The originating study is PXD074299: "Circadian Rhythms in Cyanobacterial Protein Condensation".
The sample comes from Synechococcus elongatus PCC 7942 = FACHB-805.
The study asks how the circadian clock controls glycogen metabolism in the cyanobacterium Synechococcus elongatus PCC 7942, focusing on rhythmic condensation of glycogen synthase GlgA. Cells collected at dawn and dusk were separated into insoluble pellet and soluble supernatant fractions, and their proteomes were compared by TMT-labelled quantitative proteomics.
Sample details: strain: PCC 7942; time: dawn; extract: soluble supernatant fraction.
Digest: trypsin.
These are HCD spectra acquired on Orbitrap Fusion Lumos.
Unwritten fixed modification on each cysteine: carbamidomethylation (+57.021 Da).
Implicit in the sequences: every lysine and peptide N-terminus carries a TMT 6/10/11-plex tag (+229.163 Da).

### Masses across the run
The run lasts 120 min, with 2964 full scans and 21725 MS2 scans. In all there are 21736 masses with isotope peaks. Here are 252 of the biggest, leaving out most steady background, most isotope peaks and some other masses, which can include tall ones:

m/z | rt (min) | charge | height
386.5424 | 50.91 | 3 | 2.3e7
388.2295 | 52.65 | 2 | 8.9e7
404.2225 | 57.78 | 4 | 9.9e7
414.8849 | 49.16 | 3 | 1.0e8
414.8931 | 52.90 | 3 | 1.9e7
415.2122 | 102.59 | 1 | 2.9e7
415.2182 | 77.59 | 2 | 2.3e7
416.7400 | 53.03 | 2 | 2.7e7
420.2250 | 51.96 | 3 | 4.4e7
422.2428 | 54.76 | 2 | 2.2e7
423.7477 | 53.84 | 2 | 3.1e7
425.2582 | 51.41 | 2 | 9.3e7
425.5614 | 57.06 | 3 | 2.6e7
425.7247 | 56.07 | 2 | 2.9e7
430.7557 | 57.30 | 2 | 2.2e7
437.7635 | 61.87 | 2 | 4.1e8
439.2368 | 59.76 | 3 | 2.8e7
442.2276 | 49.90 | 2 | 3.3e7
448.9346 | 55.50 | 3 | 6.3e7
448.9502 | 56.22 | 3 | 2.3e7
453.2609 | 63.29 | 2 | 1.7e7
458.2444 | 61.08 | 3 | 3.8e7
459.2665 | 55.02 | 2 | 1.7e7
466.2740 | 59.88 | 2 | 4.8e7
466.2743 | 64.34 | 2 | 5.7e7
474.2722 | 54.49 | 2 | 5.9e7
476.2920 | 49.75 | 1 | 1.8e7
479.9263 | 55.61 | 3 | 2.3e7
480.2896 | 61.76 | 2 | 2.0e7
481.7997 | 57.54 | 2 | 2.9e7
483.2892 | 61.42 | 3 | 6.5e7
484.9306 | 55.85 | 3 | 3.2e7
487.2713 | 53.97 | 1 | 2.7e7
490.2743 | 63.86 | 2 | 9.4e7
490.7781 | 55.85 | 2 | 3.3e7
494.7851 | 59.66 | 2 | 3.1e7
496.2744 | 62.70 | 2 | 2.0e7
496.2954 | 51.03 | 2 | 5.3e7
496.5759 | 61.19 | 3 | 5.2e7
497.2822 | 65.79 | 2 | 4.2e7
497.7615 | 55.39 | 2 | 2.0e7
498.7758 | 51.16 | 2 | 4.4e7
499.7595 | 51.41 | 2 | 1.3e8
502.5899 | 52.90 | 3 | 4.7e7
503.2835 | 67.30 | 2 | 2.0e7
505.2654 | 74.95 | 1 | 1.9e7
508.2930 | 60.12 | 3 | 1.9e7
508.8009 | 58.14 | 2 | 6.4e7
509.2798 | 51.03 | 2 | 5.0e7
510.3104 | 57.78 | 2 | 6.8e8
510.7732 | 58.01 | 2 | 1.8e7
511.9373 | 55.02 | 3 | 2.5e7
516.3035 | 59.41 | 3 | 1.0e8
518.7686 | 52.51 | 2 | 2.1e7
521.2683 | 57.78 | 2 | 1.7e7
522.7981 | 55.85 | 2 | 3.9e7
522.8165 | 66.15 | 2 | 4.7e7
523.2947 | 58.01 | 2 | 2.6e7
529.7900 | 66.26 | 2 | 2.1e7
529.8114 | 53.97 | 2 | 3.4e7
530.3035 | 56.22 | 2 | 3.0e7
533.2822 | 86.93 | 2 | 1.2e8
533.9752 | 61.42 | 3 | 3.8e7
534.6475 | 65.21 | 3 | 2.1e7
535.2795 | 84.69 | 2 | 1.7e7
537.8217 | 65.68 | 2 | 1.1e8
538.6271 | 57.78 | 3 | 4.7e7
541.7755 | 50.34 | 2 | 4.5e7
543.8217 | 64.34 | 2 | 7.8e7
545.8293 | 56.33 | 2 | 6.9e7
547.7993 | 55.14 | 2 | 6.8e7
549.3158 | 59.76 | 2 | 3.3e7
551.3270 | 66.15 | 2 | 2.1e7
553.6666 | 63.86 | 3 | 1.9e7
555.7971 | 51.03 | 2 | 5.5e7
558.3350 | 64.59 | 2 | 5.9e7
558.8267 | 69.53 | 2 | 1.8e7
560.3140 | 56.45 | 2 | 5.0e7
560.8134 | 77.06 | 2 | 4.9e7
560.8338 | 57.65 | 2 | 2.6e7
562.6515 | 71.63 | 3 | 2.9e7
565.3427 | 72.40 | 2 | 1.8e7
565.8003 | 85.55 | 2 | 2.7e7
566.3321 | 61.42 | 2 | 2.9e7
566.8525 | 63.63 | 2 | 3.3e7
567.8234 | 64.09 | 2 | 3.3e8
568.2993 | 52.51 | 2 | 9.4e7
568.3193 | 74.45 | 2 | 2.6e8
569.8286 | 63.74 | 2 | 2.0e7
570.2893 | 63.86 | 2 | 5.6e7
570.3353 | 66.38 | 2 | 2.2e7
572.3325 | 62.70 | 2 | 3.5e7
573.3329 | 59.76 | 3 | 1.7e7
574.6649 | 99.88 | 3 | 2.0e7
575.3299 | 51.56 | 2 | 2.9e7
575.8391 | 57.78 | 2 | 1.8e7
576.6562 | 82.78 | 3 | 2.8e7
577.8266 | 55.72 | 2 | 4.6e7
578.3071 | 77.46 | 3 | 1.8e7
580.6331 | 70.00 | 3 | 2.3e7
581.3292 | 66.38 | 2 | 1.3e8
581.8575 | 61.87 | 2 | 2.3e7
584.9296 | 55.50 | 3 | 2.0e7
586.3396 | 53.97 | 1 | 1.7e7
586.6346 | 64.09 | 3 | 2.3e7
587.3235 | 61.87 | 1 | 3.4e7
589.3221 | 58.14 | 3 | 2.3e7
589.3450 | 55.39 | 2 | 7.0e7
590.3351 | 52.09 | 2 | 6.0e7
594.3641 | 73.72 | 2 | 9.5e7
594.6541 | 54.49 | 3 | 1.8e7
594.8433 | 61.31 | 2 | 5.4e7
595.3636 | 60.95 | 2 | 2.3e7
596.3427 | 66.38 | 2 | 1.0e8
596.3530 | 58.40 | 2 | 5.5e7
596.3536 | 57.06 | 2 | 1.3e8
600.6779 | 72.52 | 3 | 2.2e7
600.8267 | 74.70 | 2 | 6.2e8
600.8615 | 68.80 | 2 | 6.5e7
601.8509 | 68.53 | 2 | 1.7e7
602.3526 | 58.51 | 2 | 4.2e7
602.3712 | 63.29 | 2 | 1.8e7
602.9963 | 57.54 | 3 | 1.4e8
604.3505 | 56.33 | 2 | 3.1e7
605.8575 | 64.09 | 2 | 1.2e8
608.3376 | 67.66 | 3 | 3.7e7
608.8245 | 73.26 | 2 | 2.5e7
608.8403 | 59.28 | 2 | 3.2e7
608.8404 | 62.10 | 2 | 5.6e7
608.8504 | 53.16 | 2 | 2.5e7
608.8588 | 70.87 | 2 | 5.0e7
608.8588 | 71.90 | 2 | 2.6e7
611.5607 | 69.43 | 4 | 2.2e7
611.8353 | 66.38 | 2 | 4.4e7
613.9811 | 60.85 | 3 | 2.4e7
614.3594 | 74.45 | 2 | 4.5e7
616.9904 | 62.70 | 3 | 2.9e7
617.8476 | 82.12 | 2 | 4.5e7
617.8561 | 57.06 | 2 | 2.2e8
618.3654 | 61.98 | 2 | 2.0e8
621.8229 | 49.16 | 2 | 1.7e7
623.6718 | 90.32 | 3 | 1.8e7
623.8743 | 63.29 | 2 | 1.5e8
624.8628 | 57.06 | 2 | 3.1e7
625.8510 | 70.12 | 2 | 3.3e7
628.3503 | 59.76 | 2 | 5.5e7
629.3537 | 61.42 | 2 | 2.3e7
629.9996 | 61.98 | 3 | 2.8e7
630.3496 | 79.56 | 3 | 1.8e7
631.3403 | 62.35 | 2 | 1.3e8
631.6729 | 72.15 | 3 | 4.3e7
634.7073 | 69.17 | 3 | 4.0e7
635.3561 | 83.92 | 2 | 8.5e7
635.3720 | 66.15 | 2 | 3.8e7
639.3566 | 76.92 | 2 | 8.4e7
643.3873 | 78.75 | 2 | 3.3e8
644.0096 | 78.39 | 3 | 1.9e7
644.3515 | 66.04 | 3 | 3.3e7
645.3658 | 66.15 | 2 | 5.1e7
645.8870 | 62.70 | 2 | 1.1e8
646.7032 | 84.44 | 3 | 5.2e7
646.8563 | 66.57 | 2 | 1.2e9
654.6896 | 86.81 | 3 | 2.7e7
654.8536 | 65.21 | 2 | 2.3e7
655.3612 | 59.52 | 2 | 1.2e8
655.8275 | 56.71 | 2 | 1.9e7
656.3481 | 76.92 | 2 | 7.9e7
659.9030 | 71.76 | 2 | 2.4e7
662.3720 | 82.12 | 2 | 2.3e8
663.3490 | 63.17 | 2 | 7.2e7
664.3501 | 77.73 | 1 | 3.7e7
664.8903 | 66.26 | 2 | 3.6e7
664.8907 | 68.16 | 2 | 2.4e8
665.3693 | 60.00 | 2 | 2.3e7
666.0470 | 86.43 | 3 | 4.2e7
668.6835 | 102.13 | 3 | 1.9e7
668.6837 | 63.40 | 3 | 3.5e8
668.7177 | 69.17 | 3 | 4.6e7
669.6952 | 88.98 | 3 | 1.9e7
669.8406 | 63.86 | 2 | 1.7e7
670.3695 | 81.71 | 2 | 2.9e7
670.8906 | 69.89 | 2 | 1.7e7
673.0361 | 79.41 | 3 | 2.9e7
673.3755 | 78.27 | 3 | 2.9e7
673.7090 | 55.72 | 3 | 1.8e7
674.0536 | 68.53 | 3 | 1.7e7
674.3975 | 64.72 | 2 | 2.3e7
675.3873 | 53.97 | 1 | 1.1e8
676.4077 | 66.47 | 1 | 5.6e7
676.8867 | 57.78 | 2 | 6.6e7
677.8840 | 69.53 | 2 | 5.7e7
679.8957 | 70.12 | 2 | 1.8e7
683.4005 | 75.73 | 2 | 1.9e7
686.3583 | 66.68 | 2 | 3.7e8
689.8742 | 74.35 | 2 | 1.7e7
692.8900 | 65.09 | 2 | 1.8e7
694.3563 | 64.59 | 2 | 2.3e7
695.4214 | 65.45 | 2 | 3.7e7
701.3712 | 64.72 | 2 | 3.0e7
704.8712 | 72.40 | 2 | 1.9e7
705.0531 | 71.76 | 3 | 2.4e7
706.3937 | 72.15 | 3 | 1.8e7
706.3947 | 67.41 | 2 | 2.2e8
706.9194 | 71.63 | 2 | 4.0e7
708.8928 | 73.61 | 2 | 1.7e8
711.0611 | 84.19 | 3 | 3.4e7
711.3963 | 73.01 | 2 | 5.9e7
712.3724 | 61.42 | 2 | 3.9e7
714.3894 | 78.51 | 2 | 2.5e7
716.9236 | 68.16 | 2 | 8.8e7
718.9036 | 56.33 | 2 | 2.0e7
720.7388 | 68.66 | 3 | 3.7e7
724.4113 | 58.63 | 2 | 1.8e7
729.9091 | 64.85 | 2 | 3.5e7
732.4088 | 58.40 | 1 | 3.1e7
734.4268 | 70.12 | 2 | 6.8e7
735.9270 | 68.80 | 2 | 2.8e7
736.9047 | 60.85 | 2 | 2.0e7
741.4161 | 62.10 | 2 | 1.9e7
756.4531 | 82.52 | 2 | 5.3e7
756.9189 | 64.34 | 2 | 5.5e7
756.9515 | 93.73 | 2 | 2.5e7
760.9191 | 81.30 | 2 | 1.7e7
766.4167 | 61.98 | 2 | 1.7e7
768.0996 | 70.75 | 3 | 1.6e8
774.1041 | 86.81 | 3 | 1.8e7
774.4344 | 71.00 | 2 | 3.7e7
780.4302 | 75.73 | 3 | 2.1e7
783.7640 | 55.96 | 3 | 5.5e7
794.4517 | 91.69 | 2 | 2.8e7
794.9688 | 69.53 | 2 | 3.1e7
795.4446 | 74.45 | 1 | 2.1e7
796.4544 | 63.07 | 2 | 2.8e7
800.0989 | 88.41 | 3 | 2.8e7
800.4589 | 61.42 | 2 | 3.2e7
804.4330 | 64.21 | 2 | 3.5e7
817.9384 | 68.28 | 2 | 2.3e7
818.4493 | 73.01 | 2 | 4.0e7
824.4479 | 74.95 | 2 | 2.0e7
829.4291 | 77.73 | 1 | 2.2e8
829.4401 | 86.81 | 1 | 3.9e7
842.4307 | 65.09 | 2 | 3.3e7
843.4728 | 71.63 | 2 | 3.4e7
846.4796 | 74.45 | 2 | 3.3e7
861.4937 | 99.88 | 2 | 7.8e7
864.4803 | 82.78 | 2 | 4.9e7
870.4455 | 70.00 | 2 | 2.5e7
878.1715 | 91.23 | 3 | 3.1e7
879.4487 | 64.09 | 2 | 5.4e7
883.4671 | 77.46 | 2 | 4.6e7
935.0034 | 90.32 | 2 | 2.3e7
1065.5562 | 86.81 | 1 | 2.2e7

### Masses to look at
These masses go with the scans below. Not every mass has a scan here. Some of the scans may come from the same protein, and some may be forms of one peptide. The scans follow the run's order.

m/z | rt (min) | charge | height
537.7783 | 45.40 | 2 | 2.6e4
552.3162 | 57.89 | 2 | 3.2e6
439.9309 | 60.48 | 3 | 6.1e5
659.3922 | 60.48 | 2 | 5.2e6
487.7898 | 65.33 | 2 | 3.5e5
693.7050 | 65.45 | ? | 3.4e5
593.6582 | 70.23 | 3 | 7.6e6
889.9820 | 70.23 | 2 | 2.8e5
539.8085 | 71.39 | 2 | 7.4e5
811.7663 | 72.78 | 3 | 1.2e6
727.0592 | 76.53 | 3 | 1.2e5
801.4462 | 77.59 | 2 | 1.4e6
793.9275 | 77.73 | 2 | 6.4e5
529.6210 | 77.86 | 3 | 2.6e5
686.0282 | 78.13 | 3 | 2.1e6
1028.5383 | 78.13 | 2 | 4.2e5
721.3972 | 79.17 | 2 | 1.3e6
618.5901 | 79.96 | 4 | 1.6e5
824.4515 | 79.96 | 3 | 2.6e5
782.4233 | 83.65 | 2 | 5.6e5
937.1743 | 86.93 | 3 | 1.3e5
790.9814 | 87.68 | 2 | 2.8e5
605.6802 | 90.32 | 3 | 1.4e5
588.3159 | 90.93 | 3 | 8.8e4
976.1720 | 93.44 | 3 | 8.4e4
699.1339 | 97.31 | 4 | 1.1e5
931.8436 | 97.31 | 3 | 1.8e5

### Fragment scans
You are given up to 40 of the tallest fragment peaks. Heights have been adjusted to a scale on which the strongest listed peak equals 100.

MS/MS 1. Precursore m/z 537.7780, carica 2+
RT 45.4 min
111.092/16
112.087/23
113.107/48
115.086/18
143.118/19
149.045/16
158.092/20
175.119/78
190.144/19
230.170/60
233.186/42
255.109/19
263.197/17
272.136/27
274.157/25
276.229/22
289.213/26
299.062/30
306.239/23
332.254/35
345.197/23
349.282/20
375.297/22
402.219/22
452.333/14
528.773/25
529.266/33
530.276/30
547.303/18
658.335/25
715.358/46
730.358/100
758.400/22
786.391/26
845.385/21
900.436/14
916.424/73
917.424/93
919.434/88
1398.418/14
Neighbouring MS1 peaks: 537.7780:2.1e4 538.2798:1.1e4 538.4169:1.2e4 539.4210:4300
Best hit: DGQQGANR
Certainty: almost certain
Protein: Phosphodiester glycosidase domain-containing protein (Synpcc7942_0889, Q31PV0)
Peak annotations: 730.358 [y7], 175.119 [y1], 230.170 [tag ion], 715.358 [b5], 529.266 [precursor-NH3^2], 530.276 [b3], 272.136 [y2-NH3], 786.391 [b6], 658.335 [b4], 528.773 [precursor-H2O^2], 112.087 [immonium R-NH3], 345.197 [b1], 758.400 [a6], 402.219 [b2], 158.092 [y1-NH3], 900.436 [b7]

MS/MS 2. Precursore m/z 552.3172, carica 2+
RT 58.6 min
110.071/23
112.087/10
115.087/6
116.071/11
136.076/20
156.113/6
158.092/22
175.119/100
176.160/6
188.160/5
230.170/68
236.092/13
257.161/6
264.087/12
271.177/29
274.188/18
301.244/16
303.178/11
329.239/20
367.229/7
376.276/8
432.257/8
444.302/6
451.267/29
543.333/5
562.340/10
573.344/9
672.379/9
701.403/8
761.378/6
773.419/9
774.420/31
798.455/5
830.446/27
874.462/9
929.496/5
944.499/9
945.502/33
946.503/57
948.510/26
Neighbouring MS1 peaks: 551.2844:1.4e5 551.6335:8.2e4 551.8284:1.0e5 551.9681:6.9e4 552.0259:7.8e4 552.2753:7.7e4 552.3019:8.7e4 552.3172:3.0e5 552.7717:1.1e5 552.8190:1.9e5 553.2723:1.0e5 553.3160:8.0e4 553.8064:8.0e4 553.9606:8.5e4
Best hit: LEAETGVR
Certainty: almost certain
Protein: Ferric uptake regulator, FUR family (Synpcc7942_1803, Q31M86)
Peak annotations: 175.119 [y1], 230.170 [tag ion], 830.446 [b6], 158.092 [y1-NH3], 274.188 [y2], 112.087 [immonium R-NH3], 672.379 [b4], 773.419 [b5], 432.257 [y4], 761.378 [y7], 257.161 [y2-NH3], 444.302 [a2], 543.333 [b3]

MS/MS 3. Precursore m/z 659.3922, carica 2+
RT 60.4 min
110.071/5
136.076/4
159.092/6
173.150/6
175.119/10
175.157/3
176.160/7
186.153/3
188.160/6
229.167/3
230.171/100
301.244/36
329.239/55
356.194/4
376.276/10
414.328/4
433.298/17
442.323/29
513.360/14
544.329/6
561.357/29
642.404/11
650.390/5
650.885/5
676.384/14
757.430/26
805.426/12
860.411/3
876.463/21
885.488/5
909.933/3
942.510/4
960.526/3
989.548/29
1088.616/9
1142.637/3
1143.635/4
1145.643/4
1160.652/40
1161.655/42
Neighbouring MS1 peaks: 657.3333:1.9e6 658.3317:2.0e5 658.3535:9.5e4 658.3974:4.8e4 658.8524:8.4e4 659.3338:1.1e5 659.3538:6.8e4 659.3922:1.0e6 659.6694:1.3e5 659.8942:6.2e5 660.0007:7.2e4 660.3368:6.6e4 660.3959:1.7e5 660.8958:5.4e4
Best hit: VLAEDQGK
Certainty: almost certain
Protein: DUF7734 domain-containing protein (Synpcc7942_0363, Q31RC4)
Peak annotations: 230.171 [tag ion], 329.239 [b1], 301.244 [a1], 561.357 [y3], 989.548 [y7], 442.323 [b2], 757.430 [b5], 876.463 [y6], 433.298 [y2], 513.360 [b3], 676.384 [y4], 805.426 [y5], 642.404 [b4], 376.276 [y1], 544.329 [y3-NH3], 885.488 [b6], 650.885 [precursor-NH3^2], 650.390 [precursor-H2O^2], 414.328 [a2], 942.510 [b7]

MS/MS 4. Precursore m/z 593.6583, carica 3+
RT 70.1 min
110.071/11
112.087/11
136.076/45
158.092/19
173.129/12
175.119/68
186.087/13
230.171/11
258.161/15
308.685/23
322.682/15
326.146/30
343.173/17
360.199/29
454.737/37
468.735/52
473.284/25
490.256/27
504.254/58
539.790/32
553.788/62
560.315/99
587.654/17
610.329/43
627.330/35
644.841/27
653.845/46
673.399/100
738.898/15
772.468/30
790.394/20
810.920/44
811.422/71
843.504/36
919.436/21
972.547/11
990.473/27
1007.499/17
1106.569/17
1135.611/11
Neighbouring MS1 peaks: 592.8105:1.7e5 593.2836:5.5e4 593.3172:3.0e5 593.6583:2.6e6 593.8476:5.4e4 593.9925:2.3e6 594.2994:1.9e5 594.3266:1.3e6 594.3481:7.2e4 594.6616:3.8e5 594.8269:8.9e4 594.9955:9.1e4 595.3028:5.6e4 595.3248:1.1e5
Best hit: EREYEAVLSLGQR
Certainty: almost certain
Protein: Uncharacterized protein (Synpcc7942_0682, Q31QF5)
Peak annotations: 673.399 [y6], 560.315 [y5], 175.119 [y1], 553.788 [b7^2], 504.254 [b6^2], 468.735 [b5^2], 653.845 [b9^2], 136.076 [immonium Y], 610.329 [b8^2], 843.504 [y8], 627.330 [b3-NH3], 772.468 [y7], 360.199 [y3], 644.841 [b9-H2O^2], 990.473 [b6-NH3], 473.284 [y4], 919.436 [b5-NH3], 790.394 [b4-NH3], 158.092 [y1-NH3], 343.173 [y3-NH3], 1007.499 [b6], 587.654 [precursor-H2O^3], 1106.569 [b7], 258.161 [b2^2], 738.898 [b11^2], 322.682 [b3^2], 186.087 [internal GQ], 230.171 [tag ion], 1135.611 [y10], 112.087 [immonium R-NH3], 972.547 [y9]

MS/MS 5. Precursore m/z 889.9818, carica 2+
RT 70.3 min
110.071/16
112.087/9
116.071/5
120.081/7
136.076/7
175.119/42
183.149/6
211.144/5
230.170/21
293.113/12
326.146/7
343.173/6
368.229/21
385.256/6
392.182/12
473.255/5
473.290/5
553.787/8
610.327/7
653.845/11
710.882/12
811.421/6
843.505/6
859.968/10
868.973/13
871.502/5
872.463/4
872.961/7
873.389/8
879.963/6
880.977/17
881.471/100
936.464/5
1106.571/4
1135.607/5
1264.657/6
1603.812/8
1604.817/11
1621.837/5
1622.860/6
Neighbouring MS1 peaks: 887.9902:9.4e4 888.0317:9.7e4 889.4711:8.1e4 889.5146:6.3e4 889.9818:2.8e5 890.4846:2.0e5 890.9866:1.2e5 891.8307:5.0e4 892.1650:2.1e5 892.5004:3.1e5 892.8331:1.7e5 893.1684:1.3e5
Same neutral mass as scan 4, in a different charge state and at about the same time. Shared peaks include scan 4's b7, b7^2, b8^2, b9^2, y1, y4, y8 and y10.
Best hit: EREYEAVLSLGQR
Certainty: almost certain
Protein: Uncharacterized protein (Synpcc7942_0682, Q31QF5)
Peak annotations: 881.471 [precursor-NH3^2], 175.119 [y1], 230.170 [tag ion], 880.977 [precursor-H2O^2], 293.113 [internal EY], 710.882 [y12^2], 653.845 [b9^2], 112.087 [immonium R-NH3], 553.787 [b7^2], 136.076 [immonium Y], 610.327 [b8^2], 1264.657 [y11], 843.505 [y8], 343.173 [y3-NH3], 473.290 [y4], 1135.607 [y10], 936.464 [b5], 1106.571 [b7]

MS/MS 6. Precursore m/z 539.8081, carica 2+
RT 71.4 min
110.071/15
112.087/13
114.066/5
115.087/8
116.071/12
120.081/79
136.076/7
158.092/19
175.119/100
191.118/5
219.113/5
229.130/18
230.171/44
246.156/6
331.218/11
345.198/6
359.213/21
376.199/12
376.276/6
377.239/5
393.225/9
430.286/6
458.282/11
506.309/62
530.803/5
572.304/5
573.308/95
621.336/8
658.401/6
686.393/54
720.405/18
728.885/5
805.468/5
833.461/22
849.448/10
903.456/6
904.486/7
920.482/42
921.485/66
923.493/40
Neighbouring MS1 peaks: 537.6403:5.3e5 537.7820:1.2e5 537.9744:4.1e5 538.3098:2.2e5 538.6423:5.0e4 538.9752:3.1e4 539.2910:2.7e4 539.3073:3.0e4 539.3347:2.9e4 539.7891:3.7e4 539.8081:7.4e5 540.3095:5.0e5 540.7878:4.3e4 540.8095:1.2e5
Best hit: EVDIFAR
Certainty: almost certain
Protein: Diguanylate cyclase (GGDEF domain) with PAS/PAC sensor (Synpcc7942_1811, Q31M78)
Peak annotations: 175.119 [y1], 573.308 [b3], 120.081 [immonium F], 506.309 [y4], 686.393 [b4], 230.171 [tag ion], 833.461 [b5], 359.213 [b1], 158.092 [y1-NH3], 229.130 [y2-NH3], 720.405 [y6], 112.087 [immonium R-NH3], 376.199 [y3-NH3], 458.282 [b2], 331.218 [a1], 393.225 [y3], 621.336 [y5], 246.156 [y2], 430.286 [a2], 658.401 [a4], 805.468 [a5], 219.113 [internal FA], 191.118 [internal FA-CO], 530.803 [precursor-H2O^2]

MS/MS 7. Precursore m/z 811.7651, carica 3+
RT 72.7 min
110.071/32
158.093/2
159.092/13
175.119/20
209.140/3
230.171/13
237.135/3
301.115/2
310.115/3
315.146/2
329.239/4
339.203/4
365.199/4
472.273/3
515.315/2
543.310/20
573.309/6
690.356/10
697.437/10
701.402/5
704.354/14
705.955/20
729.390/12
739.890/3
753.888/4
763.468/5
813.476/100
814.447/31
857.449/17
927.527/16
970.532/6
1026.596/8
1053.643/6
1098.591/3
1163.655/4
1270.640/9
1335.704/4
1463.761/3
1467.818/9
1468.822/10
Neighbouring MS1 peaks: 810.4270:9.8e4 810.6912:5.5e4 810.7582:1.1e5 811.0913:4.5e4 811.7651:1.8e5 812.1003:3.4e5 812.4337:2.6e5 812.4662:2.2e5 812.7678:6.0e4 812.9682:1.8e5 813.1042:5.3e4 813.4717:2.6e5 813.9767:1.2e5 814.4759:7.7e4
Best hit: GQGAWQIQGDHVIPLQVSDR
Certainty: almost certain
Protein: Ammonium transporter protein Amt1-like (Synpcc7942_0965, Q31PM4)
Peak annotations: 110.071 [immonium H], 814.447 [y7], 543.310 [b4], 175.119 [y1], 857.449 [b6], 927.527 [y8], 704.354 [b11^2], 159.092 [immonium W], 230.171 [tag ion], 729.390 [b5], 1270.640 [b10], 1026.596 [y9], 970.532 [b7], 701.402 [a5], 339.203 [internal PLQ], 753.888 [b12^2], 1335.704 [y12], 1163.655 [y10], 472.273 [b3], 310.115 [internal GDH], 209.140 [internal HV-CO], 237.135 [internal HV], 1098.591 [b8], 1463.761 [y13], 158.093 [y1-NH3], 315.146 [internal WQ], 515.315 [a4], 301.115 [internal QGD]

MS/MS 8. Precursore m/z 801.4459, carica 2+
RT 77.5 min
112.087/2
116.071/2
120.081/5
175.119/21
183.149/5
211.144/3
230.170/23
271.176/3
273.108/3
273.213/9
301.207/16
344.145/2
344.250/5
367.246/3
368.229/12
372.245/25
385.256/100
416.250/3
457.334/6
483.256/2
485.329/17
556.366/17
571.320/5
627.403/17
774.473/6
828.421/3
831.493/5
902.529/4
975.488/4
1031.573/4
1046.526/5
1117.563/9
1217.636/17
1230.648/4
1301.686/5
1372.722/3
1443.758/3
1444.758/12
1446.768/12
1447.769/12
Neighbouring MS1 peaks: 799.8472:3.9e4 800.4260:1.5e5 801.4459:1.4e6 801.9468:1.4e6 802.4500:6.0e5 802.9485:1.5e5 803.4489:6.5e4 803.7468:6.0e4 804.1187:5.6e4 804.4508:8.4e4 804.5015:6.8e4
Best hit: AAIAAFGAEADPLR
Certainty: almost certain
Protein: dimethylallyltranstransferase (Synpcc7942_0776, Q31Q61)
Peak annotations: 385.256 [y3], 372.245 [b2], 230.170 [tag ion], 175.119 [y1], 485.329 [b3], 1217.636 [b11], 556.366 [b4], 627.403 [b5], 301.207 [b1], 368.229 [y3-NH3], 1117.563 [y11], 273.213 [a1], 457.334 [a3], 774.473 [b6], 1301.686 [y13], 344.250 [a2], 183.149 [internal PL-CO], 1046.526 [y10], 571.320 [y5], 120.081 [immonium F], 831.493 [b7], 902.529 [b8], 975.488 [y9], 1230.648 [y12], 1031.573 [b9], 828.421 [y8], 271.176 [y2-NH3], 211.144 [internal PL], 367.246 [y3-H2O], 483.256 [y4-NH3], 112.087 [immonium R-NH3]

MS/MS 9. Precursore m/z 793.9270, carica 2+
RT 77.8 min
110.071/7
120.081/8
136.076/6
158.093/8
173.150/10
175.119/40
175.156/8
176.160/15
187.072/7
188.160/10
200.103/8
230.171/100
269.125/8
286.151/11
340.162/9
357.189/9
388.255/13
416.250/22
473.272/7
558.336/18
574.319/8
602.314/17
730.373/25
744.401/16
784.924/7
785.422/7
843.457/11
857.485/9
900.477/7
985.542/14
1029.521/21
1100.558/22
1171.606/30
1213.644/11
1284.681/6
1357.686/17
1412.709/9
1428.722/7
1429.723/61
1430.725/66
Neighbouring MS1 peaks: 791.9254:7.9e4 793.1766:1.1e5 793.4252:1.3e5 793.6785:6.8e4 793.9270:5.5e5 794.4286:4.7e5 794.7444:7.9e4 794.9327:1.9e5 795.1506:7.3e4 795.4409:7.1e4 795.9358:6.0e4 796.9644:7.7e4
Best hit: WGEQIGEALAQR
Certainty: almost certain
Protein: PGM1 C-terminal domain-containing protein (Synpcc7942_0420, Q31R67)
Peak annotations: 230.171 [tag ion], 175.119 [y1], 1171.606 [y11], 730.373 [b4], 416.250 [b1], 1100.558 [b8], 1029.521 [b7], 558.336 [y5], 602.314 [b3], 744.401 [y7], 985.542 [y9], 388.255 [a1], 843.457 [b5], 286.151 [y2-NH3], 1213.644 [b9], 357.189 [y3-NH3], 857.485 [y8], 574.319 [a3], 158.093 [y1-NH3], 200.103 [internal AQ], 785.422 [precursor-NH3^2], 187.072 [internal GE], 900.477 [b6], 784.924 [precursor-H2O^2], 473.272 [b2], 1284.681 [b10]

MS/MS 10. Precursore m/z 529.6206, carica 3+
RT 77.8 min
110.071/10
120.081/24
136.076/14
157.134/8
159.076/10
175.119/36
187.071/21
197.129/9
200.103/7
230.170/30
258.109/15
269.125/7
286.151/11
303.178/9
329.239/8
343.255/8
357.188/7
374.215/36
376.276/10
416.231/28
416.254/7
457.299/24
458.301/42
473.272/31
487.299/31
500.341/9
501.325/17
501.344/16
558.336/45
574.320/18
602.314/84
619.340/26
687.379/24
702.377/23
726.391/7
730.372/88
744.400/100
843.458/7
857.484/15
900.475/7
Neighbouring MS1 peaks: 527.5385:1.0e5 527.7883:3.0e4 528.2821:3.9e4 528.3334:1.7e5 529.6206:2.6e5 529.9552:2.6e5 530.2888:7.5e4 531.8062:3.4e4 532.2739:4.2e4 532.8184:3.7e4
Same neutral mass as scan 9, in a different charge state and at about the same time. Recurring here: scan 9's b3, b4, b5, b6, y1, y5, y7 and y8.
Best hit: WGEQIGEALAQR
Certainty: almost certain
Protein: PGM1 C-terminal domain-containing protein (Synpcc7942_0420, Q31R67)
Peak annotations: 744.400 [y7], 730.372 [b4], 602.314 [b3], 558.336 [y5], 175.119 [y1], 374.215 [y3], 487.299 [y4], 473.272 [b2], 230.170 [tag ion], 687.379 [y6], 702.377 [a4], 187.071 [internal GE], 574.320 [a3], 258.109 [internal EQ], 857.484 [y8], 286.151 [y2-NH3], 159.076 [internal GE-CO], 303.178 [y2], 900.475 [b6], 726.391 [y7-H2O], 200.103 [internal AQ], 357.188 [y3-NH3], 843.458 [b5], 416.254 [b1]

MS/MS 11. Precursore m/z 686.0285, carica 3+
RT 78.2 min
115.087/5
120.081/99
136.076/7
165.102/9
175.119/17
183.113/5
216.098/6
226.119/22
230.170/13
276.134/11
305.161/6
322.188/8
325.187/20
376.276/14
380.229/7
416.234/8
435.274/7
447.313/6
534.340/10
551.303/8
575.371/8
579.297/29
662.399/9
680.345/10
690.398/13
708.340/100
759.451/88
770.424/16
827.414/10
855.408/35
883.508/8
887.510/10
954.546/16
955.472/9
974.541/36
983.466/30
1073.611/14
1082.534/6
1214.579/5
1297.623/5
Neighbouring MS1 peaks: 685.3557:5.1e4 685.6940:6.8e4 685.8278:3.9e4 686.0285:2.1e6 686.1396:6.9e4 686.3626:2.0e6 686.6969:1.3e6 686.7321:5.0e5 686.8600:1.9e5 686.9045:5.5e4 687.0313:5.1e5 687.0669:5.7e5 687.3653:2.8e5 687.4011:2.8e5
Best hit: EGYEFQVSQPQVIFR
Certainty: almost certain
Protein: Large ribosomal subunit assembly factor BipA (bipA, Q31N14)
Peak annotations: 708.340 [b4], 120.081 [immonium F], 759.451 [y6], 974.541 [y8], 855.408 [b5], 983.466 [b6], 579.297 [b3], 226.119 [internal QP], 325.187 [internal PQV], 175.119 [y1], 1073.611 [y9], 230.170 [tag ion], 276.134 [internal FQ], 534.340 [y4], 827.414 [a5], 680.345 [a4], 887.510 [y7], 955.472 [a6], 662.399 [y5], 322.188 [y2], 416.234 [b2], 551.303 [a3], 136.076 [immonium Y], 380.229 [y6^2], 435.274 [y3], 305.161 [y2-NH3], 216.098 [internal SQ], 1082.534 [b7], 1297.623 [b9]

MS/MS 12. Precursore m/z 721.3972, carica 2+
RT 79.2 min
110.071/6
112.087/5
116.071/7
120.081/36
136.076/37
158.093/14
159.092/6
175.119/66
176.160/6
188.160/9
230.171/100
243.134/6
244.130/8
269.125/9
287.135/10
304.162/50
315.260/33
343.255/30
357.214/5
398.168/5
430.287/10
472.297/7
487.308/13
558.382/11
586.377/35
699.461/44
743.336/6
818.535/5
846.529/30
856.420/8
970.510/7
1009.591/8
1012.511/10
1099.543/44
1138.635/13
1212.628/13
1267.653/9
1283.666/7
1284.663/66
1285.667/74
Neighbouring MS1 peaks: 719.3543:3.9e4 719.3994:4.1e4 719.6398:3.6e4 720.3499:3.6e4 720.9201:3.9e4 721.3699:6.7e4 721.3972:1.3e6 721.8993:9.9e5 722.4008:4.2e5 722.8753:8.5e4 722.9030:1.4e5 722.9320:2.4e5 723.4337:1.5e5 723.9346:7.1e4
Best hit: ISGVLFYEER
Certainty: almost certain
Protein: PGM1 C-terminal domain-containing protein (Synpcc7942_0420, Q31R67)
Peak annotations: 230.171 [tag ion], 175.119 [y1], 304.162 [y2], 699.461 [b5], 1099.543 [y9], 136.076 [immonium Y], 120.081 [immonium F], 586.377 [b4], 315.260 [a1], 846.529 [b6], 343.255 [b1], 158.093 [y1-NH3], 1138.635 [b8], 487.308 [b3], 558.382 [a4], 287.135 [y2-NH3], 1012.511 [y8], 430.287 [b2], 1009.591 [b7], 244.130 [internal SGV], 856.420 [y6], 743.336 [y5], 357.214 [internal SGVL], 818.535 [a6], 112.087 [immonium R-NH3]

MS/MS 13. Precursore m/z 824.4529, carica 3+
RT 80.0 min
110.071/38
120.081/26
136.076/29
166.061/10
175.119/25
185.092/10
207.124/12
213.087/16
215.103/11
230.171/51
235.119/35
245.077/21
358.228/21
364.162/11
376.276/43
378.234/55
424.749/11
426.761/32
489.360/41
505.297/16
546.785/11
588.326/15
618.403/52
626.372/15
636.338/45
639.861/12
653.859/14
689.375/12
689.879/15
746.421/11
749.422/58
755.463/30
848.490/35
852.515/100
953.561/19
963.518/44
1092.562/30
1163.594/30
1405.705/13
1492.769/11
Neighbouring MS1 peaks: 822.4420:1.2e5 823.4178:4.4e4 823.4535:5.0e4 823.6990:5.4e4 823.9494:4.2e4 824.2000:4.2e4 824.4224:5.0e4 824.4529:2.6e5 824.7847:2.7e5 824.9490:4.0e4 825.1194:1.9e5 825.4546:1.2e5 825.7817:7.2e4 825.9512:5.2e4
Best hit: QFMIVDEAQNLTPHEIK
Certainty: almost certain
Protein: Glycerol-3-phosphate dehydrogenase [NAD(P)+] (gpsA, A0A0H3K3Z4)
Peak annotations: 852.515 [y5], 749.422 [b4], 378.234 [y4^2], 618.403 [y3], 230.171 [tag ion], 636.338 [b3], 963.518 [b6], 376.276 [y1], 489.360 [y2], 110.071 [immonium H], 235.119 [internal PH], 848.490 [b5], 426.761 [y5^2], 1092.562 [b7], 755.463 [y4], 1163.594 [b8], 120.081 [immonium F], 358.228 [b1], 245.077 [internal DE], 953.561 [y6], 505.297 [b2], 1405.705 [b10], 207.124 [internal PH-CO], 364.162 [internal PHE], 215.103 [internal VD]

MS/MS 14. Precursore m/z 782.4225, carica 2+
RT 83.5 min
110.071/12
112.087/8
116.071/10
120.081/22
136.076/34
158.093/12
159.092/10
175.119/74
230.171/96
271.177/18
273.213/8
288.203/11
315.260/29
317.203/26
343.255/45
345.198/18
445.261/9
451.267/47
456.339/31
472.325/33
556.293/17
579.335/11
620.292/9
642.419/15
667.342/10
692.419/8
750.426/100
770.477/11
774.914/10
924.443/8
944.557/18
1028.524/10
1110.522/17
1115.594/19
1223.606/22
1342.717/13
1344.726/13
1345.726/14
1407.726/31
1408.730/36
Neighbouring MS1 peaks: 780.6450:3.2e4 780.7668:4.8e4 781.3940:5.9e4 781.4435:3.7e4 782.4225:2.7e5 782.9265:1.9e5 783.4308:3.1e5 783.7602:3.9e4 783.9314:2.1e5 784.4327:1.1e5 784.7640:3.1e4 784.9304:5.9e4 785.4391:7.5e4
Best hit: DM(+15.99)QPLFDAILR
Certainty: almost certain
Protein: Large ribosomal subunit assembly factor BipA (bipA, Q31N14)
Peak annotations: 750.426 [precursor-CH4SO^2], 230.171 [tag ion], 175.119 [y1], 472.325 [y4], 317.203 [a1], 120.081 [immonium F], 271.177 [y2-NH3], 944.557 [y8], 345.198 [b1], 556.293 [b3-CH4SO], 158.093 [y1-NH3], 288.203 [y2], 1028.524 [b7-CH4SO], 620.292 [b3], 112.087 [immonium R-NH3]

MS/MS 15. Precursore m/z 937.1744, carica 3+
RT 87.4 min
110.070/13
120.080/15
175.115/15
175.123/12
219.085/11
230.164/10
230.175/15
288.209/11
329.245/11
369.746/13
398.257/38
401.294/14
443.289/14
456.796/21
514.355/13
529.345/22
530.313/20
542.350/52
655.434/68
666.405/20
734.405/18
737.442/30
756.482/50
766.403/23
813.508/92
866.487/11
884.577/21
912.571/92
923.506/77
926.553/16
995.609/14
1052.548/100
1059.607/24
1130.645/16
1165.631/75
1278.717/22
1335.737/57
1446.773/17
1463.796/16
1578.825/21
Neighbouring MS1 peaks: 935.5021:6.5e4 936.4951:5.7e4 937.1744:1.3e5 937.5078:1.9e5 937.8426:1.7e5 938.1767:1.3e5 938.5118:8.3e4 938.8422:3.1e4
Best hit: VNVLTGVM(+15.99)ATDQGLIEGEAHQLLR
Certainty: almost certain
Protein: Photosystem I assembly BtpA (Synpcc7942_2513, Q31K76)
Peak annotations: 1052.548 [y9], 813.508 [b6], 912.571 [b7], 923.506 [y8], 1165.631 [y10], 655.434 [b4], 1335.737 [y12], 542.350 [b3], 756.482 [b5], 737.442 [y6], 1059.607 [b8], 1278.717 [y11], 529.345 [y4], 884.577 [a7], 1578.825 [y14], 666.405 [y5], 1446.773 [y13-NH3], 1130.645 [b9], 1463.796 [y13], 995.609 [b8-CH4SO], 110.070 [immonium H], 514.355 [a3], 866.487 [y7]

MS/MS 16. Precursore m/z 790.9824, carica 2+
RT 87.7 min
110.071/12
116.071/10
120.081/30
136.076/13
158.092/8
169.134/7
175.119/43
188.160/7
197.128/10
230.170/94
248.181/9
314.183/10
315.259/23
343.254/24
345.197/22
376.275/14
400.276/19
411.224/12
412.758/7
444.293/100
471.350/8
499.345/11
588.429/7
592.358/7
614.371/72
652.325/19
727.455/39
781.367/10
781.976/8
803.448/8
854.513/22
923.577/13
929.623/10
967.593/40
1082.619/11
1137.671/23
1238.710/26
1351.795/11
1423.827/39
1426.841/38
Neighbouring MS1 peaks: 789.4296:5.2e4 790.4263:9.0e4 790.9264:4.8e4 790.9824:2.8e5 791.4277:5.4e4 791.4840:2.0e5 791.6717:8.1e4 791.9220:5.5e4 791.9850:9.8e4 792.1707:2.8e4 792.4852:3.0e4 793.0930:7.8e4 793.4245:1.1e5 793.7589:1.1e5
Best hit: LGVDLPVVDLGVR
Certainty: almost certain
Protein: Thioesterase domain-containing protein (Synpcc7942_0701, Q31QD6)
Peak annotations: 444.293 [y4], 230.170 [tag ion], 614.371 [b4], 175.119 [y1], 967.593 [y9], 727.455 [b5], 1238.710 [y12], 343.254 [b1], 1137.671 [b9], 315.259 [a1], 854.513 [y8], 400.276 [b2], 923.577 [b7], 411.224 [internal PVVD], 499.345 [b3], 1082.619 [y10], 314.183 [y3-NH3], 197.128 [internal PV], 781.976 [precursor-H2O^2], 471.350 [a3], 158.092 [y1-NH3], 169.134 [internal PV-CO]

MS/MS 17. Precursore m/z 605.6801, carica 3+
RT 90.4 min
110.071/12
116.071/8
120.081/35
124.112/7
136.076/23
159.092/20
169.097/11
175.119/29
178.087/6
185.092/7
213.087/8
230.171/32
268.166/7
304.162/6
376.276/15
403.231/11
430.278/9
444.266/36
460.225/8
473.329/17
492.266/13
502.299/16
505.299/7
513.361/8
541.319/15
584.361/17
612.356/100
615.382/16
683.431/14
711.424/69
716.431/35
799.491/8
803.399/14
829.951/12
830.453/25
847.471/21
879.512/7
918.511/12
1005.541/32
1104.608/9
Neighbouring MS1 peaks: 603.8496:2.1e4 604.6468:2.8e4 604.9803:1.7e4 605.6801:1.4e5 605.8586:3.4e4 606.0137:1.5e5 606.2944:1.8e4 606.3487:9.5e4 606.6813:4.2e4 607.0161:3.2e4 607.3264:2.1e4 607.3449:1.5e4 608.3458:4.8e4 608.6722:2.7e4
Best hit: VDPAVVSAMTLVVER
Certainty: almost certain
Protein: Photosystem I assembly BtpA (Synpcc7942_2513, Q31K76)
Peak annotations: 612.356 [b4], 711.424 [b5], 444.266 [b2], 716.431 [y6], 1005.541 [y9], 230.171 [tag ion], 175.119 [y1], 847.471 [y7], 584.361 [a4], 502.299 [y4], 615.382 [y5], 541.319 [b3], 683.431 [a5], 918.511 [y8], 169.097 [internal PA], 403.231 [y3], 1104.608 [y10], 213.087 [internal DP], 879.512 [b7-H2O], 185.092 [internal DP-CO], 268.166 [internal PAV], 304.162 [y2]

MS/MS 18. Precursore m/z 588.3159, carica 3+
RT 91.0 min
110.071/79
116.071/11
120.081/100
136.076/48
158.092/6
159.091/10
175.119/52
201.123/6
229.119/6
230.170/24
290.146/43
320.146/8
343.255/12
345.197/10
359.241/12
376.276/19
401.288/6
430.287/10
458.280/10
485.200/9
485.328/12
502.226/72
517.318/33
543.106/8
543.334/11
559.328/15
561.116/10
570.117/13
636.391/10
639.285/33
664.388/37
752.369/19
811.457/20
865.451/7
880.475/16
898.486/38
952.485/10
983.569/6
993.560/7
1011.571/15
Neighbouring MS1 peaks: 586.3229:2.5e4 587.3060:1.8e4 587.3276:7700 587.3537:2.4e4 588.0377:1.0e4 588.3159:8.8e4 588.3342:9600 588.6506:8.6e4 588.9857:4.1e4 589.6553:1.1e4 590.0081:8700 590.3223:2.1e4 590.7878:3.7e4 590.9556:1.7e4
Best hit: ISSFFSLLHPDDR
Certainty: almost certain
Protein: Diguanylate cyclase (GGDEF domain) with PAS/PAC sensor (Synpcc7942_1811, Q31M78)
Peak annotations: 120.081 [immonium F], 110.071 [immonium H], 502.226 [y4], 175.119 [y1], 290.146 [y2], 898.486 [b6], 664.388 [b4], 517.318 [b3], 639.285 [y5], 230.170 [tag ion], 811.457 [b5], 752.369 [y6], 880.475 [b6-H2O], 1011.571 [b7], 343.255 [b1], 430.287 [b2], 636.391 [a4], 952.485 [y8], 485.200 [y4-NH3], 320.146 [y5^2], 993.560 [b7-H2O], 865.451 [y7], 201.123 [internal SL], 983.569 [a7], 158.092 [y1-NH3]

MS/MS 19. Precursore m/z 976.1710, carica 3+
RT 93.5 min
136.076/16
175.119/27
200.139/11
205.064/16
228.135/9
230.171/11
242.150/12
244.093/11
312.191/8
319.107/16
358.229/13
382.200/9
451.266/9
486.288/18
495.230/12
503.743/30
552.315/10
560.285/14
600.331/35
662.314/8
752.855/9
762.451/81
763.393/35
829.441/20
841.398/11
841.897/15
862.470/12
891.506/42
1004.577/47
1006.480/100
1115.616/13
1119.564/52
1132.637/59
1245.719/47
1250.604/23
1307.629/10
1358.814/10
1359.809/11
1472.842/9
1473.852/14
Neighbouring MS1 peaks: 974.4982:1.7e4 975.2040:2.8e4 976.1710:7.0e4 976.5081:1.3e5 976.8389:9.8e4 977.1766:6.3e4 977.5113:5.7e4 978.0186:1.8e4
Best hit: QQNYQDLMGM(+15.99)NLLQIEPLTYIR
Certainty: highly likely
Could also be: QQNYQDLM(+15.99)GMNLLQIEPLTYIR [less likely]
The site of the modification is ambiguous.
Protein: Glycerol-3-phosphate dehydrogenase [NAD(P)+] (gpsA, A0A0H3K3Z4)
Peak annotations, taking the likeliest candidate: 1006.480 [b6], 762.451 [y6], 1132.637 [y9], 1119.564 [b7], 1245.719 [y10], 1004.577 [y8], 600.331 [b3], 763.393 [b4], 175.119 [y1], 1250.604 [b8], 486.288 [b2], 205.064 [internal GM(+15.99)], 136.076 [immonium Y], 319.107 [internal GM(+15.99)N], 1473.852 [y12 M+1], 1115.616 [y9-NH3], 358.229 [b1], 242.150 [internal LQ], 230.171 [tag ion], 1359.809 [y11 M+1], 244.093 [internal QD], 200.139 [internal NL-CO], 552.315 [y4], 1358.814 [y11], 1307.629 [b9], 228.135 [internal NL], 1472.842 [y12], 451.266 [y3], 312.191 [internal PLT]

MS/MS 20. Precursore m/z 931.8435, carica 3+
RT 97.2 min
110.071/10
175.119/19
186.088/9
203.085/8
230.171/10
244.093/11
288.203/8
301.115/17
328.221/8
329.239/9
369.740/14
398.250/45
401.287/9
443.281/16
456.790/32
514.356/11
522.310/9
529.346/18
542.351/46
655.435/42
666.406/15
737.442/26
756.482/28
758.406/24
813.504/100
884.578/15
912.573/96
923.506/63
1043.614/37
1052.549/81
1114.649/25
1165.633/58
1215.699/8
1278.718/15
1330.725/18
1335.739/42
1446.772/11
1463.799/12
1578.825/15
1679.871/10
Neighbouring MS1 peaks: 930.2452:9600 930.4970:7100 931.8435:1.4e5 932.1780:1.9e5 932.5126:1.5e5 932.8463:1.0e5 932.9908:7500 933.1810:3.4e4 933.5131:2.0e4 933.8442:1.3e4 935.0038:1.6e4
Relative to scan 15, the neutral mass is about 15.99 Da lighter. Shared peaks include that scan's y6, y8, y9, y10, y11, y12, y13 and y14. Moved by the same mass: that scan's b8 to 1043.614, b9 to 1114.649.
Best hit: VNVLTGVMATDQGLIEGEAHQLLR
Certainty: almost certain
Protein: Photosystem I assembly BtpA (Synpcc7942_2513, Q31K76)
Peak annotations: 813.504 [b6], 912.573 [b7], 1052.549 [y9], 923.506 [y8], 1165.633 [y10], 542.351 [b3], 655.435 [b4], 1335.739 [y12], 1043.614 [b8], 756.482 [b5], 737.442 [y6], 1114.649 [b9], 175.119 [y1], 1330.725 [b11], 529.346 [y4], 301.115 [internal DQG], 443.281 [b2], 666.406 [y5], 884.578 [a7], 1278.718 [y11], 1578.825 [y14], 1463.799 [y13], 1446.772 [y13-NH3], 244.093 [internal DQ], 514.356 [a3], 1679.871 [y15], 230.171 [tag ion], 110.071 [immonium H], 186.088 [internal QG], 329.239 [b1], 401.287 [y3], 203.085 [internal MA], 1215.699 [b10], 288.203 [y2]

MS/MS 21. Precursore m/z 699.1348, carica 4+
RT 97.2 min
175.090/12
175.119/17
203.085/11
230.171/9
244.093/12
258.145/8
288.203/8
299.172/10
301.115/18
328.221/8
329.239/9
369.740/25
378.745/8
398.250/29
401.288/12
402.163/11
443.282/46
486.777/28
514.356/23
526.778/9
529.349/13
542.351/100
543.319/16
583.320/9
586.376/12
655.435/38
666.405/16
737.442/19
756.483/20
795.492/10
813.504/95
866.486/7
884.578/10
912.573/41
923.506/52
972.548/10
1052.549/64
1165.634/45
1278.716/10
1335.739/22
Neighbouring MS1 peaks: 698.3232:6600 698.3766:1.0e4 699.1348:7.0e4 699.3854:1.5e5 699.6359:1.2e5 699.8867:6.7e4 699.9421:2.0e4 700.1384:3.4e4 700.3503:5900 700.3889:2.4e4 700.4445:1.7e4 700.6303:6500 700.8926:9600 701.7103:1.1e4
Same neutral mass as scan 20, at another charge and at about the same time. The peaks in common include scan 20's y4, y5, y6, y8, y9, y10, y11 and y12.
Best hit: VNVLTGVMATDQGLIEGEAHQLLR
Certainty: almost certain
Protein: Photosystem I assembly BtpA (Synpcc7942_2513, Q31K76)
Peak annotations: 542.351 [b3], 813.504 [b6], 1052.549 [y9], 923.506 [y8], 443.282 [b2], 1165.634 [y10], 912.573 [b7], 655.435 [b4], 514.356 [a3], 1335.739 [y12], 756.483 [b5], 737.442 [y6], 301.115 [internal DQG], 175.119 [y1], 666.405 [y5], 529.349 [y4], 175.090 [internal MA-CO], 401.288 [y3], 244.093 [internal DQ], 203.085 [internal MA], 402.163 [internal TDQG], 795.492 [b6-H2O], 1278.716 [y11], 884.578 [a7], 299.172 [internal QGL], 329.239 [b1], 526.778 [y9^2], 583.320 [y10^2], 230.171 [tag ion], 258.145 [internal TGV], 288.203 [y2], 866.486 [y7]

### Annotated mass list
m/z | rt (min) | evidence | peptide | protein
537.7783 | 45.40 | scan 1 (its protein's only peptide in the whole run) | DGQQGANR | Phosphodiester glycosidase domain-containing protein (Q31PV0) (rests on one peptide)
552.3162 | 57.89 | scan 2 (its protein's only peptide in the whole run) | LEAETGVR | Ferric uptake regulator, FUR family (Q31M86) (rests on one peptide)
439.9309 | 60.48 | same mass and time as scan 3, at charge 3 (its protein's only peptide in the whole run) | VLAEDQGK | DUF7734 domain-containing protein (Q31RC4) (rests on one peptide)
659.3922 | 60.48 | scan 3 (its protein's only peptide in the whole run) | VLAEDQGK | DUF7734 domain-containing protein (Q31RC4) (rests on one peptide)
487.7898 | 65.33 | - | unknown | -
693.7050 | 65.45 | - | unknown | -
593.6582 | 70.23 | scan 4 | EREYEAVLSLGQR | Uncharacterized protein (Q31QF5)
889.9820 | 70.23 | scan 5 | EREYEAVLSLGQR | Uncharacterized protein (Q31QF5)
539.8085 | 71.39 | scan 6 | EVDIFAR | Diguanylate cyclase (GGDEF domain) with PAS/PAC sensor (Q31M78)
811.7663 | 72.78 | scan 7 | GQGAWQIQGDHVIPLQVSDR | Ammonium transporter protein Amt1-like (Q31PM4)
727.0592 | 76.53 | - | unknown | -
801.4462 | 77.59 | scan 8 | AAIAAFGAEADPLR | dimethylallyltranstransferase (Q31Q61)
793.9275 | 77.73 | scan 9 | WGEQIGEALAQR | PGM1 C-terminal domain-containing protein (Q31R67)
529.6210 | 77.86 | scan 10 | WGEQIGEALAQR | PGM1 C-terminal domain-containing protein (Q31R67)
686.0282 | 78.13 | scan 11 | EGYEFQVSQPQVIFR | bipA
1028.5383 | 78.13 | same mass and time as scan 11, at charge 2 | EGYEFQVSQPQVIFR | bipA
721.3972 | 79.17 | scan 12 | ISGVLFYEER | PGM1 C-terminal domain-containing protein (Q31R67)
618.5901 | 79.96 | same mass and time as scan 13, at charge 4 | QFMIVDEAQNLTPHEIK | gpsA
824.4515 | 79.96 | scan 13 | QFMIVDEAQNLTPHEIK | gpsA
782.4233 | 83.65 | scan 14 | DM(+15.99)QPLFDAILR | bipA
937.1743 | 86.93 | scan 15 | VNVLTGVM(+15.99)ATDQGLIEGEAHQLLR | Photosystem I assembly BtpA (Q31K76)
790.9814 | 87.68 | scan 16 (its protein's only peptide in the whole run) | LGVDLPVVDLGVR | Thioesterase domain-containing protein (Q31QD6) (rests on one peptide)
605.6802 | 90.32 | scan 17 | VDPAVVSAMTLVVER | Photosystem I assembly BtpA (Q31K76)
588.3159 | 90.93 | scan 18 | ISSFFSLLHPDDR | Diguanylate cyclase (GGDEF domain) with PAS/PAC sensor (Q31M78)
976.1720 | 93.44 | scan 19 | QQNYQDLMGM(+15.99)NLLQIEPLTYIR (site uncertain) | gpsA
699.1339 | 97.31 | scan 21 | VNVLTGVMATDQGLIEGEAHQLLR | Photosystem I assembly BtpA (Q31K76)
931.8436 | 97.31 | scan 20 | VNVLTGVMATDQGLIEGEAHQLLR | Photosystem I assembly BtpA (Q31K76)

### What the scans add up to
- Scans 6 and 18: 2 peptides of Diguanylate cyclase (GGDEF domain) with PAS/PAC sensor (Synpcc7942_1811, Q31M78). These scans cover residues 392-404 and 938-944 of its 1037 residues.
- Scans 9, 10 and 12: 2 peptides of PGM1 C-terminal domain-containing protein (Synpcc7942_0420, Q31R67). These scans cover residues 49-58 and 348-359 of its 521 residues.
- Scans 11 and 14: 2 peptides of Large ribosomal subunit assembly factor BipA (bipA, Q31N14). These scans cover residues 182-192 and 376-390 of its 597 residues.
- Scans 13 and 19: 2 peptides of Glycerol-3-phosphate dehydrogenase [NAD(P)+] (gpsA, A0A0H3K3Z4). These scans cover residues 659-680 and 687-703 of its 770 residues.
- Scans 15, 17, 20 and 21: 2 peptides of Photosystem I assembly BtpA (Synpcc7942_2513, Q31K76). These scans cover residues 76-90 and 125-148 of its 294 residues.